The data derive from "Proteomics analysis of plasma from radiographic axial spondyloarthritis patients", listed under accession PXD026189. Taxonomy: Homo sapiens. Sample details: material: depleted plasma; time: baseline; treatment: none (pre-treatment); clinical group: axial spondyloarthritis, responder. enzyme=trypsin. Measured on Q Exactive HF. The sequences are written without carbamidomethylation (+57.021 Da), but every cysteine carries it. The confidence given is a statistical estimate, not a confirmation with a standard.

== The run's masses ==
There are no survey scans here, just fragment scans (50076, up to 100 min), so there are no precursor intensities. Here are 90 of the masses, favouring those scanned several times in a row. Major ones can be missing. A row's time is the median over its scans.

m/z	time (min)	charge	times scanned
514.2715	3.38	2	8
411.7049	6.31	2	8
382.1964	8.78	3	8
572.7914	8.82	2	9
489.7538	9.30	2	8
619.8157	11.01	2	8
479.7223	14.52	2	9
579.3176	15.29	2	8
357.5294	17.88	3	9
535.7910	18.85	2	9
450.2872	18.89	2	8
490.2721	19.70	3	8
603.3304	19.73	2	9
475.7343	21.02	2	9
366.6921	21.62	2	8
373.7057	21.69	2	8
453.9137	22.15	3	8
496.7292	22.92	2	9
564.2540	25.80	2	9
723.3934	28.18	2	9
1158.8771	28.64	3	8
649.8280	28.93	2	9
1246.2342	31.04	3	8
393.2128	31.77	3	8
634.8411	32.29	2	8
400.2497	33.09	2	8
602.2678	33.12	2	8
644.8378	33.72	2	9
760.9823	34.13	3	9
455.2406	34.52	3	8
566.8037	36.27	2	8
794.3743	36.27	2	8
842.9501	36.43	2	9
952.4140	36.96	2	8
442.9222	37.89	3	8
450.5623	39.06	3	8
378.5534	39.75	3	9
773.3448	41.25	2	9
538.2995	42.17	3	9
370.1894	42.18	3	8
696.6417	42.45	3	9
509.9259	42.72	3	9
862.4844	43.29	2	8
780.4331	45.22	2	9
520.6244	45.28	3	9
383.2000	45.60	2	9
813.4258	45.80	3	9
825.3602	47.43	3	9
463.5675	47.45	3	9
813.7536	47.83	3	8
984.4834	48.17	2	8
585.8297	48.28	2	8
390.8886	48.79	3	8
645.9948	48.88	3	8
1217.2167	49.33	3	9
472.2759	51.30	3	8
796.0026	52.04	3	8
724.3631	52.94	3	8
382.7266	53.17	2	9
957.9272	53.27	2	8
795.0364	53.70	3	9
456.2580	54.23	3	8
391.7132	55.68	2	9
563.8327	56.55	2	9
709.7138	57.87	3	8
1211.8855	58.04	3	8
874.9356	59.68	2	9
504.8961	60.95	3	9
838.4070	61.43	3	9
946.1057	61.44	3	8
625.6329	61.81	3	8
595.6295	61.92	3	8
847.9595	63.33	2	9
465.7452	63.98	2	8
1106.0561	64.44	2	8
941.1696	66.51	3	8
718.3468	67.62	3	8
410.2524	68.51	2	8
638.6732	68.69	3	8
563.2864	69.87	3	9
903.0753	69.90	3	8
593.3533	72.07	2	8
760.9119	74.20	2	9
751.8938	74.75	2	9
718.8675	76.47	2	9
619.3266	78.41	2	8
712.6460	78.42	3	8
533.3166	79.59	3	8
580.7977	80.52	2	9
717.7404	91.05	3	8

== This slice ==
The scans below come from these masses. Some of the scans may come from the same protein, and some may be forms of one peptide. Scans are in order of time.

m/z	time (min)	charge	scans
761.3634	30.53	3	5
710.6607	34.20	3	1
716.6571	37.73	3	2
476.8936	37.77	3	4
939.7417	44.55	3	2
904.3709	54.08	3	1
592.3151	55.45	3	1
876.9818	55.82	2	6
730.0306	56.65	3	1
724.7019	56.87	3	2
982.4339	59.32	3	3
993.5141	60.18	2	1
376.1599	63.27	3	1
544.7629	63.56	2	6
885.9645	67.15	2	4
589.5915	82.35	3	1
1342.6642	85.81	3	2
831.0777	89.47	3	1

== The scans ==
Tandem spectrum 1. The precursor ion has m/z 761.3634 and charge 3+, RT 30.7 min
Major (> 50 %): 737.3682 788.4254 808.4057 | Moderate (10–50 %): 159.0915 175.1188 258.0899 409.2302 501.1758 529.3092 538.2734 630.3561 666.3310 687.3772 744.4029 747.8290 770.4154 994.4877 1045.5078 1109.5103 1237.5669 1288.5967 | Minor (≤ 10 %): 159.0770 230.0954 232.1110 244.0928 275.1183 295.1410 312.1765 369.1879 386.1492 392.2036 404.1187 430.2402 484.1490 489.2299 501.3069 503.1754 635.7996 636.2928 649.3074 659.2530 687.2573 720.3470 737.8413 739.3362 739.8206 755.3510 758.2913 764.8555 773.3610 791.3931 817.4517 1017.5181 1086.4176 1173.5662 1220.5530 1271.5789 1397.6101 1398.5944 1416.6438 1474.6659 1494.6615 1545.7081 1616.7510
Peptide candidates: {"RATTVTGTPCQDWAAQEPHR": "very strong"}
What each peak is:
175.1188 → y1+
312.1765 → y2+
409.2302 → y3+
538.2734 → y4+
666.3310 → y5+
737.3682 → y6+
369.1879 → y6++
808.4057 → y7+
994.4877 → y8+
1109.5103 → y9+
1237.5669 → y10+
1397.6101 → y11+
1494.6615 → y12+
747.8290 → y12++
430.2402 → b4+
529.3092 → b5+
630.3561 → b6+
687.3772 → b7+
788.4254 → b8+
1045.5078 → b10+
1173.5662 → b11+
1288.5967 → b12+
1474.6659 → b13+
737.8413 → b13++
1545.7081 → b14+
773.3610 → b14++
1616.7510 → b15+
392.2036 → y3-NH3+
649.3074 → y5-NH3+
720.3470 → y6-NH3+
489.2299 → y8-NH3++
1220.5530 → y10-NH3+
770.4154 → b8-H2O+
1271.5789 → b12-NH3+
635.7996 → b12-H2O++
636.2928 → b12-NH3++
1017.5181 → a10+
755.3510 → precursor-H2O+++
159.0770 → int(TG)
230.0954 → int(PC-CO)
244.0928 → int(QD)
258.0899 → int(PC)
386.1492 → int(PCQ)
501.1758 → int(PCQD)
687.2573 → int(PCQDW)
758.2913 → int(PCQDWA)
159.0915 → immonium W

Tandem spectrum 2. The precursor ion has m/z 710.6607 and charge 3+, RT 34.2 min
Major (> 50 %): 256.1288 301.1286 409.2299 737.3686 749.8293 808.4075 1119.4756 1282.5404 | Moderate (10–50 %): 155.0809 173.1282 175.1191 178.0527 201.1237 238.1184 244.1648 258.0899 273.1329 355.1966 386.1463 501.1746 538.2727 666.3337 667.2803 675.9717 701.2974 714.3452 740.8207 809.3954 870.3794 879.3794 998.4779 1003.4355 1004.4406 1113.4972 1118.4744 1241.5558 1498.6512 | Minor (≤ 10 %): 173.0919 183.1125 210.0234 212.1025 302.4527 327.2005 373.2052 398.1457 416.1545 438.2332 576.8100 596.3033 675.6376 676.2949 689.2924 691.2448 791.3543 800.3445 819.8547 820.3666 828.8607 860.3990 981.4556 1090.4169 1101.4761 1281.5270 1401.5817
Relative to scan 1, the neutral mass is about 152.11 Da lighter. The peaks in common include that scan's y1+, y3+, y4+, y5+, y6+ and y7+.
Peptide candidates: {"ATTVTGTPCQDW(kyn)AAQEPHR": "strong"}
What each peak is:
175.1191 → y1+
409.2299 → y3+
538.2727 → y4+
666.3337 → y5+
737.3686 → y6+
808.4075 → y7+
998.4779 → y8+
1113.4972 → y9+
1241.5558 → y10+
1401.5817 → y11+
701.2974 → y11++
1498.6512 → y12+
749.8293 → y12++
800.3445 → y13++
828.8607 → y14++
879.3794 → y15++
173.0919 → b2+
373.2052 → b4+
981.4556 → y8-NH3+
740.8207 → y12-H2O++
791.3543 → y13-H2O++
819.8547 → y14-H2O++
870.3794 → y15-H2O++
155.0809 → b2-H2O+
256.1288 → b3-H2O+
355.1966 → b4-H2O+
173.1282 → int(TV-CO)
183.1125 → int(TV-H2O)
201.1237 → int(TV)
258.0899 → int(PC)
386.1463 → int(PCQ)
501.1746 → int(PCQD)
691.2448 → int(PCQDW(kyn))

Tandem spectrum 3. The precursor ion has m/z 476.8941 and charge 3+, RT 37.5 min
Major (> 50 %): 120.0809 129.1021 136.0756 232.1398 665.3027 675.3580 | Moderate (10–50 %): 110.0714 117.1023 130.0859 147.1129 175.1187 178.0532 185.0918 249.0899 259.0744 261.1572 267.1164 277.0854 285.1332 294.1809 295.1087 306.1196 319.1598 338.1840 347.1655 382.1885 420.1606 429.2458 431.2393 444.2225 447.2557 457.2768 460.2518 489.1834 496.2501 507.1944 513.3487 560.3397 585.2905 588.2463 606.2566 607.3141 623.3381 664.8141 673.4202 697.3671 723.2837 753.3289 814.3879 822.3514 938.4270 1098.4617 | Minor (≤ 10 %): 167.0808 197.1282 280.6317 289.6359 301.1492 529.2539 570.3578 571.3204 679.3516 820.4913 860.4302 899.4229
Peptide candidates: {"VCNRYEFLN(deam)GR": "very strong"}
What each peak is:
175.1187 → y1+
232.1398 → y2+
347.1655 → y3+
460.2518 → y4+
607.3141 → y5+
899.4229 → y7+
585.2905 → y9++
665.3027 → y10++
822.3514 → b6+
120.0809 → immonium F
136.0756 → immonium Y

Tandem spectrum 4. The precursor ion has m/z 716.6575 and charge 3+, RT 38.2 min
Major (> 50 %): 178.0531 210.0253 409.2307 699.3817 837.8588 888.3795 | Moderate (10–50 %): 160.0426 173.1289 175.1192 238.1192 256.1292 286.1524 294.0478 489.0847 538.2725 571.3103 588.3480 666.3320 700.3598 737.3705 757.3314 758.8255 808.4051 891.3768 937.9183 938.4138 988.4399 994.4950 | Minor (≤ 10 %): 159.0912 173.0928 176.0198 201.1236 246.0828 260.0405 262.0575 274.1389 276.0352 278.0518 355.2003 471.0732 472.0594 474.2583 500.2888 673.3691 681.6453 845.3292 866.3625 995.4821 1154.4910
Against scan 2, the neutral mass is about 17.99 Da heavier. The peaks in common include that scan's b2+, y1+, y3+, y4+, y5+, y6+ and y7+. Shifted by that mass, divided by the ion's charge: that scan's y12++ to 758.8255, y14++ to 837.8588, y15++ to 888.3795.
Peptide candidates: {"ATTVTGTPCQDWAAQEPHR + a sodium ion in place of a proton (+21.982 Da) (site open)": "strong"}
What each peak is:
175.1192 → y1+
409.2307 → y3+
538.2725 → y4+
666.3320 → y5+
737.3705 → y6+
808.4051 → y7+
994.4950 → y8+
758.8255 → y12++
837.8588 → y14++
888.3795 → y15++
937.9183 → y16++
988.4399 → y17++
173.0928 → b2+
274.1389 → b3+
474.2583 → b5+
1154.4910 → b11+
256.1292 → b3-H2O+
355.2003 → b4-H2O+
173.1289 → int(TV-CO)
201.1236 → int(TV)
159.0912 → immonium W
938.4138 → y16++ 13C

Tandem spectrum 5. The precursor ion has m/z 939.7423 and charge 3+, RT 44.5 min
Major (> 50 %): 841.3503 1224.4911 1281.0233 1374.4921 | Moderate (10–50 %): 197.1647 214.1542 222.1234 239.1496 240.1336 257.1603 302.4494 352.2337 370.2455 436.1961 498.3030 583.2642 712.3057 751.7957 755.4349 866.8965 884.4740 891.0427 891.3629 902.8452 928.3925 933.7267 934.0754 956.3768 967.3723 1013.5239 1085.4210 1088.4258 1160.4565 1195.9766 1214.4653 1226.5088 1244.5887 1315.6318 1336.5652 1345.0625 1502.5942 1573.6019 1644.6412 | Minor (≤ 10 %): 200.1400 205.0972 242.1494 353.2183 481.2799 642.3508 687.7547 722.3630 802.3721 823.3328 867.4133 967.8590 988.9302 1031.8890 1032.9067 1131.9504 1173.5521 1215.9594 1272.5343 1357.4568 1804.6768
Peptide candidates: {"KQLGAGSIEECAAKCEEDEEFTCR": "very strong"}
What each peak is:
436.1961 → y3+
583.2642 → y4+
712.3057 → y5+
841.3503 → y6+
956.3768 → y7+
1085.4210 → y8+
1214.4653 → y9+
1374.4921 → y10+
687.7547 → y10++
1502.5942 → y11+
751.7957 → y11++
1573.6019 → y12+
1644.6412 → y13+
1804.6768 → y14+
902.8452 → y14++
967.3723 → y15++
1031.8890 → y16++
1088.4258 → y17++
1131.9504 → y18++
1160.4565 → y19++
1195.9766 → y20++
1224.4911 → y21++
1281.0233 → y22++
1345.0625 → y23++
257.1603 → b2+
370.2455 → b3+
498.3030 → b5+
642.3508 → b7+
755.4349 → b8+
884.4740 → b9+
1013.5239 → b10+
1173.5521 → b11+
1244.5887 → b12+
1315.6318 → b13+
722.3630 → b14++
802.3721 → b15++
866.8965 → b16++
988.9302 → b18++
823.3328 → y6-H2O+
1357.4568 → y10-NH3+
1215.9594 → y21-NH3++
1272.5343 → y22-NH3++
1336.5652 → y23-NH3++
239.1496 → b2-H2O+
240.1336 → b2-NH3+
352.2337 → b3-H2O+
353.2183 → b3-NH3+
481.2799 → b5-NH3+
933.7267 → precursor-H2O+++
934.0754 → precursor-NH3+++
200.1400 → int(AK)
214.1542 → int(QL-CO)
242.1494 → int(QL)

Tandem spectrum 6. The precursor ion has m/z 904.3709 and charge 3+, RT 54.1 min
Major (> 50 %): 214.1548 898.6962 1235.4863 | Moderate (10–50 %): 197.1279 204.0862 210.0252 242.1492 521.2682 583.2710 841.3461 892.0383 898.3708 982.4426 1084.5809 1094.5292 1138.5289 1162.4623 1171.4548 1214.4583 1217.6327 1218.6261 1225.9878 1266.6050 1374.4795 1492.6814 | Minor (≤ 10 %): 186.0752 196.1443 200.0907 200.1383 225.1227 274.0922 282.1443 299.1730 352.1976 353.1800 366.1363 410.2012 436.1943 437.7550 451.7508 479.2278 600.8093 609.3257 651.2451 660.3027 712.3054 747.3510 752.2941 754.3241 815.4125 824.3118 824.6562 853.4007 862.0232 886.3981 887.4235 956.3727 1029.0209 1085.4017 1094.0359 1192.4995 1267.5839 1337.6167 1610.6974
Compared with scan 5, the neutral mass is about 106.11 Da lighter. Recurring here: scan 5's y3+, y4+, y5+, y6+, y7+, y8+, y9+ and y10+. Moved by the same mass, divided by the ion's charge: scan 5's y21++ to 1171.4548 (y19++ here).
Peptide candidates: {"QLGAGSIEECAAKCEEDEEFTCR and a sodium ion in place of a proton (+21.982 Da), position not fixed by the fragments": "strong"}
What each peak is:
436.1943 → y3+
583.2710 → y4+
712.3054 → y5+
841.3461 → y6+
956.3727 → y7+
1085.4017 → y8+
1214.4583 → y9+
1374.4795 → y10+
1171.4548 → y19++
1235.4863 → y21++
242.1492 → b2+
299.1730 → b3+
1337.6167 → b13+
824.3118 → y6-NH3+
1162.4623 → y19-H2O++
225.1227 → b2-NH3+
282.1443 → b3-NH3+
352.1976 → b4-H2O+
353.1800 → b4-NH3+
410.2012 → b5-NH3+
609.3257 → b7-H2O+
1192.4995 → b12-NH3+
660.3027 → b13-H2O++
214.1548 → a2+
898.3708 → precursor-H2O+++
898.6962 → precursor-NH3+++
200.1383 → int(AK)

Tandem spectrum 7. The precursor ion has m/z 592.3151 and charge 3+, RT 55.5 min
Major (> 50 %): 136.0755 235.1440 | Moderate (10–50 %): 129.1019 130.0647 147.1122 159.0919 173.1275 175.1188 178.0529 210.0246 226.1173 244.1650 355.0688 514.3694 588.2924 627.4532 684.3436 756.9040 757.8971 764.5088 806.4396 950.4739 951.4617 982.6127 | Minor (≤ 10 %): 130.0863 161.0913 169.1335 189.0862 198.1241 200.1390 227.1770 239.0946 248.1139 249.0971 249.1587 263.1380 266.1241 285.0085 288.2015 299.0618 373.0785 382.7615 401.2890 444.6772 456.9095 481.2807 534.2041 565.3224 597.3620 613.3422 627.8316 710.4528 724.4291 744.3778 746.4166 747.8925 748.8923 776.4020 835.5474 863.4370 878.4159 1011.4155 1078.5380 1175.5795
Peptide candidates: {"YVGGQEHFAHLLILR + a sodium ion in place of a proton (+21.982 Da) (site open)": "strong"}
What each peak is:
175.1188 → y1+
288.2015 → y2+
401.2890 → y3+
514.3694 → y4+
627.4532 → y5+
764.5088 → y6+
382.7615 → y6++
835.5474 → y7+
982.6127 → y8+
756.9040 → y13++
806.4396 → y14++
263.1380 → b2+
1011.4155 → b9+
744.3778 → b13++
747.8925 → y13-H2O++
235.1440 → a2+
136.0755 → immonium Y

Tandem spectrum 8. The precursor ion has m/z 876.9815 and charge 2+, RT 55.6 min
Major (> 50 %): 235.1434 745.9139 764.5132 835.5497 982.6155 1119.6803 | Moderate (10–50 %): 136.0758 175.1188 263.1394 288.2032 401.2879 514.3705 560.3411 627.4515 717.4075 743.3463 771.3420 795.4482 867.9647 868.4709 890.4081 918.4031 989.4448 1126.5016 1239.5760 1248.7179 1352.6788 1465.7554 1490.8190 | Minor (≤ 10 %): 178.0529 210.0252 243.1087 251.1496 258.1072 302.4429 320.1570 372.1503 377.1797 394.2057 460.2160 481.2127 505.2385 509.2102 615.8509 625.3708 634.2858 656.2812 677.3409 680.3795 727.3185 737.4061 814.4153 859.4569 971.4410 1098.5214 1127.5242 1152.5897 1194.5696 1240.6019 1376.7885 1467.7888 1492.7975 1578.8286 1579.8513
Relative to scan 7, this peptide measures about 21.98 Da lighter. Shared peaks include scan 7's y1+, y2+, y3+, y4+, y5+, y6+, y7+ and y8+. Shifted by that mass, divided by the ion's charge: that scan's b9+ to 989.4448, y13++ to 745.9139, y14++ to 795.4482.
Peptide candidates: {"YVGGQEHFAHLLILR": "very strong"}
What each peak is:
175.1188 → y1+
288.2032 → y2+
401.2879 → y3+
514.3705 → y4+
627.4515 → y5+
764.5132 → y6+
835.5497 → y7+
982.6155 → y8+
1119.6803 → y9+
560.3411 → y9++
1248.7179 → y10+
1376.7885 → y11+
717.4075 → y12++
1490.8190 → y13+
745.9139 → y13++
795.4482 → y14++
263.1394 → b2+
320.1570 → b3+
377.1797 → b4+
505.2385 → b5+
634.2858 → b6+
771.3420 → b7+
918.4031 → b8+
989.4448 → b9+
1126.5016 → b10+
1239.5760 → b11+
1352.6788 → b12+
1465.7554 → b13+
1578.8286 → b14+
615.8509 → y10-H2O++
680.3795 → y11-NH3++
737.4061 → y13-NH3++
971.4410 → b9-H2O+
235.1434 → a2+
743.3463 → a7+
890.4081 → a8+
867.9647 → precursor-H2O++
868.4709 → precursor-NH3++
243.1087 → int(GGQ)
251.1496 → int(HL)
258.1072 → int(QE)
372.1503 → int(GGQE)
136.0758 → immonium Y

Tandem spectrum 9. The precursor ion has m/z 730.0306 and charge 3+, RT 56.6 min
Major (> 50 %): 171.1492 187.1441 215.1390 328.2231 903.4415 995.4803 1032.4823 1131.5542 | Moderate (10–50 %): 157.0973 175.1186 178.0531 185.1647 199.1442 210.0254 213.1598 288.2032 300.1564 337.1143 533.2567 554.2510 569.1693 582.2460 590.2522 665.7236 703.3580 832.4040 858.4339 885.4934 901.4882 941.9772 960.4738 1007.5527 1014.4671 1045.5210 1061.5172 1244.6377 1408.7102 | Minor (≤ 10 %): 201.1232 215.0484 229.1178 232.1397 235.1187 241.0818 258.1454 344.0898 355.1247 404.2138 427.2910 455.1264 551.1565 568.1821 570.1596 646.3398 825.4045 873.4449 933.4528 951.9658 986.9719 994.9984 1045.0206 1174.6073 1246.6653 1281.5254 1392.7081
Peptide candidates: {"VVGGCVAHPHSW(ox)PWQVSLR": "very weak", "VVGGCVAHPHSWPW(ox)QVSLR": "very weak"}
The peaks do not settle the modification site.
What each peak is under the best match:
175.1186 → y1+
288.2032 → y2+
885.4934 → y7+
1174.6073 → y9+
1408.7102 → y11+
858.4339 → y14++
995.4803 → y17++
1045.0206 → y18++
199.1442 → b2+
986.9719 → y17-NH3++
171.1492 → a2+
1045.5210 → y18++ 13C

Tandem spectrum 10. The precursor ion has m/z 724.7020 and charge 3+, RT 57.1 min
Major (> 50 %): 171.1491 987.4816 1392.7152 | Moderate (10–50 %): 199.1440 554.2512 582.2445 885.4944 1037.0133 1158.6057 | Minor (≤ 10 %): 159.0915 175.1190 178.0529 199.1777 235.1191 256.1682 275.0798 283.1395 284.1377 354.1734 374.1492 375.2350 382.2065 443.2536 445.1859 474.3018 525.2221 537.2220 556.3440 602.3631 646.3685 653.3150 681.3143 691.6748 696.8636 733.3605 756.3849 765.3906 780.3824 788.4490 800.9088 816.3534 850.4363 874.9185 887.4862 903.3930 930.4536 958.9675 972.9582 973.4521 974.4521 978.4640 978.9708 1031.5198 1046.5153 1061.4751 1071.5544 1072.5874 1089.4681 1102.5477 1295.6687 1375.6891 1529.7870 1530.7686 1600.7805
Peptide candidates: {"VVGGCVAHPHSWPWQVSLR": "very strong"}
What each peak is:
175.1190 → y1+
375.2350 → y3+
474.3018 → y4+
602.3631 → y5+
788.4490 → y6+
885.4944 → y7+
443.2536 → y7++
1158.6057 → y9+
1295.6687 → y10+
1392.7152 → y11+
696.8636 → y11++
1529.7870 → y12+
765.3906 → y12++
800.9088 → y13++
850.4363 → y14++
930.4536 → y15++
958.9675 → y16++
987.4816 → y17++
1037.0133 → y18++
691.6748 → y18+++
199.1440 → b2+
256.1682 → b3+
780.3824 → b8+
1375.6891 → y11-NH3+
756.3849 → y12-H2O++
978.4640 → y17-H2O++
978.9708 → y17-NH3++
171.1491 → a2+
235.1191 → int(HP)
275.0798 → int(GGC)
284.1377 → int(WP)
374.1492 → int(VGGC)
159.0915 → immonium W

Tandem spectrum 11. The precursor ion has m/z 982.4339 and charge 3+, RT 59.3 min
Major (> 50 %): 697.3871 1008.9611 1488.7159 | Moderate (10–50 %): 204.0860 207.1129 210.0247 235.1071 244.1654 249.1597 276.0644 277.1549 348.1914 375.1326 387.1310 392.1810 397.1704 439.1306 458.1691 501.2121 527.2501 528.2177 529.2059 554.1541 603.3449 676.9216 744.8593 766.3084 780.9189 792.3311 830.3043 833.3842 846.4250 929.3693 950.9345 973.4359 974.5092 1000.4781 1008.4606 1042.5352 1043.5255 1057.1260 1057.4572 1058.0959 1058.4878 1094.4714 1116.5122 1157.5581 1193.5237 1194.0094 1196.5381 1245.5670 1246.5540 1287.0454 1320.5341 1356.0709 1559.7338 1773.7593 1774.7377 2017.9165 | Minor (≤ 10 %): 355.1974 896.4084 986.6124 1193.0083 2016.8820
Peptide candidates: {"LYDYCDVPQ(deam)CAAPSFDCGKPQVEPK": "moderate"}
What each peak is:
244.1654 → y2+
697.3871 → y6+
1042.5352 → y9+
1157.5581 → y10+
1488.7159 → y13+
744.8593 → y13++
1559.7338 → y14+
1008.9611 → y18++
1058.4878 → y19++
277.1549 → b2+
392.1810 → b3+
830.3043 → b6+
929.3693 → b7+
1287.0454 → b22++
355.1974 → y3-H2O+
249.1597 → a2+
207.1129 → int(SF-CO)
235.1071 → int(SF)
276.0644 → int(CD)
375.1326 → int(CDV)
387.1310 → int(PQ(deam)C)
439.1306 → int(DYC)
458.1691 → int(PQ(deam)CA)
529.2059 → int(PQ(deam)CAA)
554.1541 → int(DYCD)

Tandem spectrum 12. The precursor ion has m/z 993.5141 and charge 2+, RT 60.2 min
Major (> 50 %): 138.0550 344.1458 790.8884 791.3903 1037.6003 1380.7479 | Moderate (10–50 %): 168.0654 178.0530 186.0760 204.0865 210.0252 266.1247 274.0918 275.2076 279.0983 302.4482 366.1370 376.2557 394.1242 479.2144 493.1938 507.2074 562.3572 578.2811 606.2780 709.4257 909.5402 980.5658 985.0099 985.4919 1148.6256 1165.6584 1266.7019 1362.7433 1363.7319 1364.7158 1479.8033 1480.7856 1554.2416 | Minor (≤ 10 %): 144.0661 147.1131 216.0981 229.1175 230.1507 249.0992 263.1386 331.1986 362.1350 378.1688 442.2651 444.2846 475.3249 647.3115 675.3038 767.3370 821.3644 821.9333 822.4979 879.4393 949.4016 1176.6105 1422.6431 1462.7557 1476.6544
Peptide candidates: {"LDDYVNTQGASLFSVTKK": "very strong"}
What each peak is:
147.1131 → y1+
275.2076 → y2+
376.2557 → y3+
475.3249 → y4+
562.3572 → y5+
709.4257 → y6+
822.4979 → y7+
909.5402 → y8+
980.5658 → y9+
1037.6003 → y10+
1165.6584 → y11+
1266.7019 → y12+
1380.7479 → y13+
1479.8033 → y14+
821.9333 → y15++
229.1175 → b2+
344.1458 → b3+
507.2074 → b4+
606.2780 → b5+
821.3644 → b7+
1148.6256 → y11-NH3+
1362.7433 → y13-H2O+
1363.7319 → y13-NH3+
479.2144 → a4+
578.2811 → a5+
985.0099 → precursor-NH3++
216.0981 → int(NT)
230.1507 → int(TK)
263.1386 → int(YV)
279.0983 → int(DY)
378.1688 → int(DYV)
394.1242 → int(DDY)
493.1938 → int(DDYV)

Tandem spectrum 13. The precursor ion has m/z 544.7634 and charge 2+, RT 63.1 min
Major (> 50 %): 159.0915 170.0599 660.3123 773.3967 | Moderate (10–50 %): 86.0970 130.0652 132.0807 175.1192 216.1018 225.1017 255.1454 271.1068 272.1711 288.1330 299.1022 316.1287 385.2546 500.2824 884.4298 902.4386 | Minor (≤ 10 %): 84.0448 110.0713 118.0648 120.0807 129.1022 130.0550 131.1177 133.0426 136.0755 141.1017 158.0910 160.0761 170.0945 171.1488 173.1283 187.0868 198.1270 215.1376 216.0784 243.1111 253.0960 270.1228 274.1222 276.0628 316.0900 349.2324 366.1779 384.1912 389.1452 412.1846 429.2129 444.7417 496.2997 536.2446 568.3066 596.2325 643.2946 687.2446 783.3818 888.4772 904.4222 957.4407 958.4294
Peptide candidates: {"WELCDIPR": "very strong"}
What each peak is:
175.1192 → y1+
272.1711 → y2+
385.2546 → y3+
500.2824 → y4+
660.3123 → y5+
773.3967 → y6+
902.4386 → y7+
316.1287 → b2+
429.2129 → b3+
158.0910 → y1-NH3+
255.1454 → y2-NH3+
884.4298 → y7-H2O+
288.1330 → a2+
536.2446 → precursor-NH3++
274.1222 → int(LC)
276.0628 → int(CD)
389.1452 → int(LCD)
84.0448 → immonium E-H2O
86.0970 → immonium L/I
133.0426 → immonium C(cam)
159.0915 → immonium W

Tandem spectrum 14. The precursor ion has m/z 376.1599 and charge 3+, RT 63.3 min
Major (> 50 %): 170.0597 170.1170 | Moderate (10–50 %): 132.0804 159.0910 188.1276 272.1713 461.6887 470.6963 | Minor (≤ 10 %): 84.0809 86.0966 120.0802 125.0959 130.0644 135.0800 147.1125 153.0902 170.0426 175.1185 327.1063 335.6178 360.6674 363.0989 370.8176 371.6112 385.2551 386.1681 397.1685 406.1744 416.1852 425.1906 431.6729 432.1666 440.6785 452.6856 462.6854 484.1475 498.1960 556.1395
Relative to scan 13, the neutral mass is about 37.95 Da heavier. Recurring here: scan 13's y1+, y2+ and y3+.
Peptide candidates: {"WELCDIPR with a calcium ion in place of two protons (+37.947 Da); the site is not settled": "strong"}
What each peak is:
175.1185 → y1+
272.1713 → y2+
385.2551 → y3+
406.1744 → y6++
470.6963 → y7++
397.1685 → y6-H2O++
461.6887 → y7-H2O++
556.1395 → int(ELCD(ca))
86.0966 → immonium L/I
159.0910 → immonium W

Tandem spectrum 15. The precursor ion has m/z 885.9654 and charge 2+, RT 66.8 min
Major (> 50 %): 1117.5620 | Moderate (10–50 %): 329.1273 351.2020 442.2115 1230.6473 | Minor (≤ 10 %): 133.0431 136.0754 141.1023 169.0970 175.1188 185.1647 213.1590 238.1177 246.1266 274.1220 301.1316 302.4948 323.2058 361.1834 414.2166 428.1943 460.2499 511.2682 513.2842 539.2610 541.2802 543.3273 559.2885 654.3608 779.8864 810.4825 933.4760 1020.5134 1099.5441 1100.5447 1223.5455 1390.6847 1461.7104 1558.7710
Peptide candidates: {"VIPACLPSPNYVVADR": "very strong"}
What each peak is:
175.1188 → y1+
361.1834 → y3+
460.2499 → y4+
933.4760 → y8+
1020.5134 → y9+
1117.5620 → y10+
559.2885 → y10++
1230.6473 → y11+
1390.6847 → y12+
1461.7104 → y13+
1558.7710 → y14+
779.8864 → y14++
213.1590 → b2+
541.2802 → b5+
654.3608 → b6+
1099.5441 → y10-H2O+
1100.5447 → y10-NH3+
185.1647 → a2+
513.2842 → a5+
141.1023 → int(PA-CO)
169.0970 → int(PA)
246.1266 → int(CL-CO)
274.1220 → int(CL)
329.1273 → int(PAC)
442.2115 → int(IPAC)
539.2610 → int(PACLP)
133.0431 → immonium C(cam)
136.0754 → immonium Y

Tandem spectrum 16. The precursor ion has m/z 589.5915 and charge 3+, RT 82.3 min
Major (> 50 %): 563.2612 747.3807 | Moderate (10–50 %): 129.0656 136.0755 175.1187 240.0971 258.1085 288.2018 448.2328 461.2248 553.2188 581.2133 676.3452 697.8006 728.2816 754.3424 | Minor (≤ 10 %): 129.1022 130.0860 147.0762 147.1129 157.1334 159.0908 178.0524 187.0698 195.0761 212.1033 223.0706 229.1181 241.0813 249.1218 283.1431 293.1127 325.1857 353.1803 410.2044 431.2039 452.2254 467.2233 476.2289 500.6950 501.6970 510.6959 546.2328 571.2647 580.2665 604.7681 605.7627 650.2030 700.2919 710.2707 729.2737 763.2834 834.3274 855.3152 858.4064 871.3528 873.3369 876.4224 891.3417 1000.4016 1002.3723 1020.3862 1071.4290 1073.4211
Peptide candidates: not identified

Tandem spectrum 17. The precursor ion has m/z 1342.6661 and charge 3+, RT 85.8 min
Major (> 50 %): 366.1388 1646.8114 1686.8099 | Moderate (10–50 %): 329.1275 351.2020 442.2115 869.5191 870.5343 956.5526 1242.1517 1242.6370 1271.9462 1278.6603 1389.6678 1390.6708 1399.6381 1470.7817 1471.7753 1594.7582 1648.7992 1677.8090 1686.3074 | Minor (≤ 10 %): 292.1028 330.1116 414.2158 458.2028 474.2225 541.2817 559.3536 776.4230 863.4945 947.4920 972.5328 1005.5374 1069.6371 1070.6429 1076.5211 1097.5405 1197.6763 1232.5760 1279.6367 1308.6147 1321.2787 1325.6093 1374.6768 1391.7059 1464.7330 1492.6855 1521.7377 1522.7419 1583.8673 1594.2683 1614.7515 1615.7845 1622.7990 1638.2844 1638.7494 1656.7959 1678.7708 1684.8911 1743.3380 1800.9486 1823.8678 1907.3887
Peptide candidates: {"VIPACLPSPN(deam)YVVADRTECFITGWGETQGTFGAGLLK": "very weak", "VIPACLPSPNYVVADRTECFITGWGETQ(deam)GTFGAGLLK": "very weak"}
The peaks do not settle the modification site.
What each peak is under the best match:
863.4945 → y9+
1278.6603 → y13+
1464.7330 → y14+
1521.7377 → y15+
1622.7990 → y16+
1594.7582 → y29++
1638.2844 → y30++
1686.8099 → y31++
1743.3380 → y32++
1907.3887 → y35++
1271.9462 → y35+++
541.2817 → b5+
1374.6768 → b24++
1677.8090 → y31-H2O++
329.1275 → int(PAC)
442.2115 → int(IPAC)
458.2028 → int(CLPS)
1522.7419 → y15+ 13C

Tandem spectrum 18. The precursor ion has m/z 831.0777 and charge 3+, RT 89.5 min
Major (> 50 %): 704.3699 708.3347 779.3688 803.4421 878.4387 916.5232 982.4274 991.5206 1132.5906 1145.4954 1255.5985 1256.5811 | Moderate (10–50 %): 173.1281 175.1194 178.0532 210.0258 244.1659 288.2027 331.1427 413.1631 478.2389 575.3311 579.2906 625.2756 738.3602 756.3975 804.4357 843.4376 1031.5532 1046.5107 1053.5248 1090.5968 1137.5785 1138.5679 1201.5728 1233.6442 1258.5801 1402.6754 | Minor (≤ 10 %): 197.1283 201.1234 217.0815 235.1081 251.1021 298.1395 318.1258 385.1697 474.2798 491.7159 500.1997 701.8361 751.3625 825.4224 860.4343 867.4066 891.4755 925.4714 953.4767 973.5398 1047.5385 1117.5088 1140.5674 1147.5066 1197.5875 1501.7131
Peptide candidates: {"MGDHLALEDYLTTDLVETWLR": "very strong"}
What each peak is:
175.1194 → y1+
288.2027 → y2+
474.2798 → y3+
575.3311 → y4+
704.3699 → y5+
803.4421 → y6+
916.5232 → y7+
1031.5532 → y8+
1132.5906 → y9+
1233.6442 → y10+
625.2756 → b6+
738.3602 → b7+
867.4066 → b8+
982.4274 → b9+
491.7159 → b9++
1145.4954 → b10+
1258.5801 → b11+
925.4714 → y15-NH3++
217.0815 → int(TD)

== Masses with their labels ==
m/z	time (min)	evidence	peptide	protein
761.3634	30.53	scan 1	RATTVTGTPCQDWAAQEPHR	PLG
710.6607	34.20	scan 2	ATTVTGTPCQDW(kyn)AAQEPHR	PLG
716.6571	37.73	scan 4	ATTVTGTPCQDWAAQEPHR + a sodium ion in place of a proton (+21.982 Da) (site open)	PLG
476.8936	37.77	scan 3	VCNRYEFLN(deam)GR	PLG
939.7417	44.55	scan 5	KQLGAGSIEECAAKCEEDEEFTCR	PLG
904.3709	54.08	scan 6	QLGAGSIEECAAKCEEDEEFTCR, carrying a sodium ion in place of a proton (+21.982 Da) at an undetermined site	PLG
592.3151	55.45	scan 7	YVGGQEHFAHLLILR and a sodium ion in place of a proton (+21.982 Da), position not fixed by the fragments	ORM1
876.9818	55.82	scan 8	YVGGQEHFAHLLILR	ORM1
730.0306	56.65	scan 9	VVGGCVAHPHSW(ox)PWQVSLR (only a guess)	PLG, if the peptide is right
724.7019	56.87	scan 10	VVGGCVAHPHSWPWQVSLR	PLG
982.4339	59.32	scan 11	LYDYCDVPQ(deam)CAAPSFDCGKPQVEPK (uncertain)	PLG, if the peptide is right
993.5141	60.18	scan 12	LDDYVNTQGASLFSVTKK	PLG
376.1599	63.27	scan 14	WELCDIPR + a calcium ion in place of two protons (+37.947 Da) (site open)	PLG
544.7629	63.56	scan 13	WELCDIPR	PLG
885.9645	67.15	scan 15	VIPACLPSPNYVVADR	PLG
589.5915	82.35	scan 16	unlabelled	-
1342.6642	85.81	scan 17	VIPACLPSPN(deam)YVVADRTECFITGWGETQGTFGAGLLK (only a guess)	PLG, if the peptide is right
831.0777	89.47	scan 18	MGDHLALEDYLTTDLVETWLR	SERPINA10

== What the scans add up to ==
- Scans 1, 2, 3, 4, 5, 6, 10, 12, 13, 14 and 15: 9 peptides of Plasminogen (PLG, P00747). These scans cover residues 22-62, 254-261, 493-512, 581-599, 681-696 and 728-738 of its 810 residues. Scans 9, 11 and 17 may belong here too.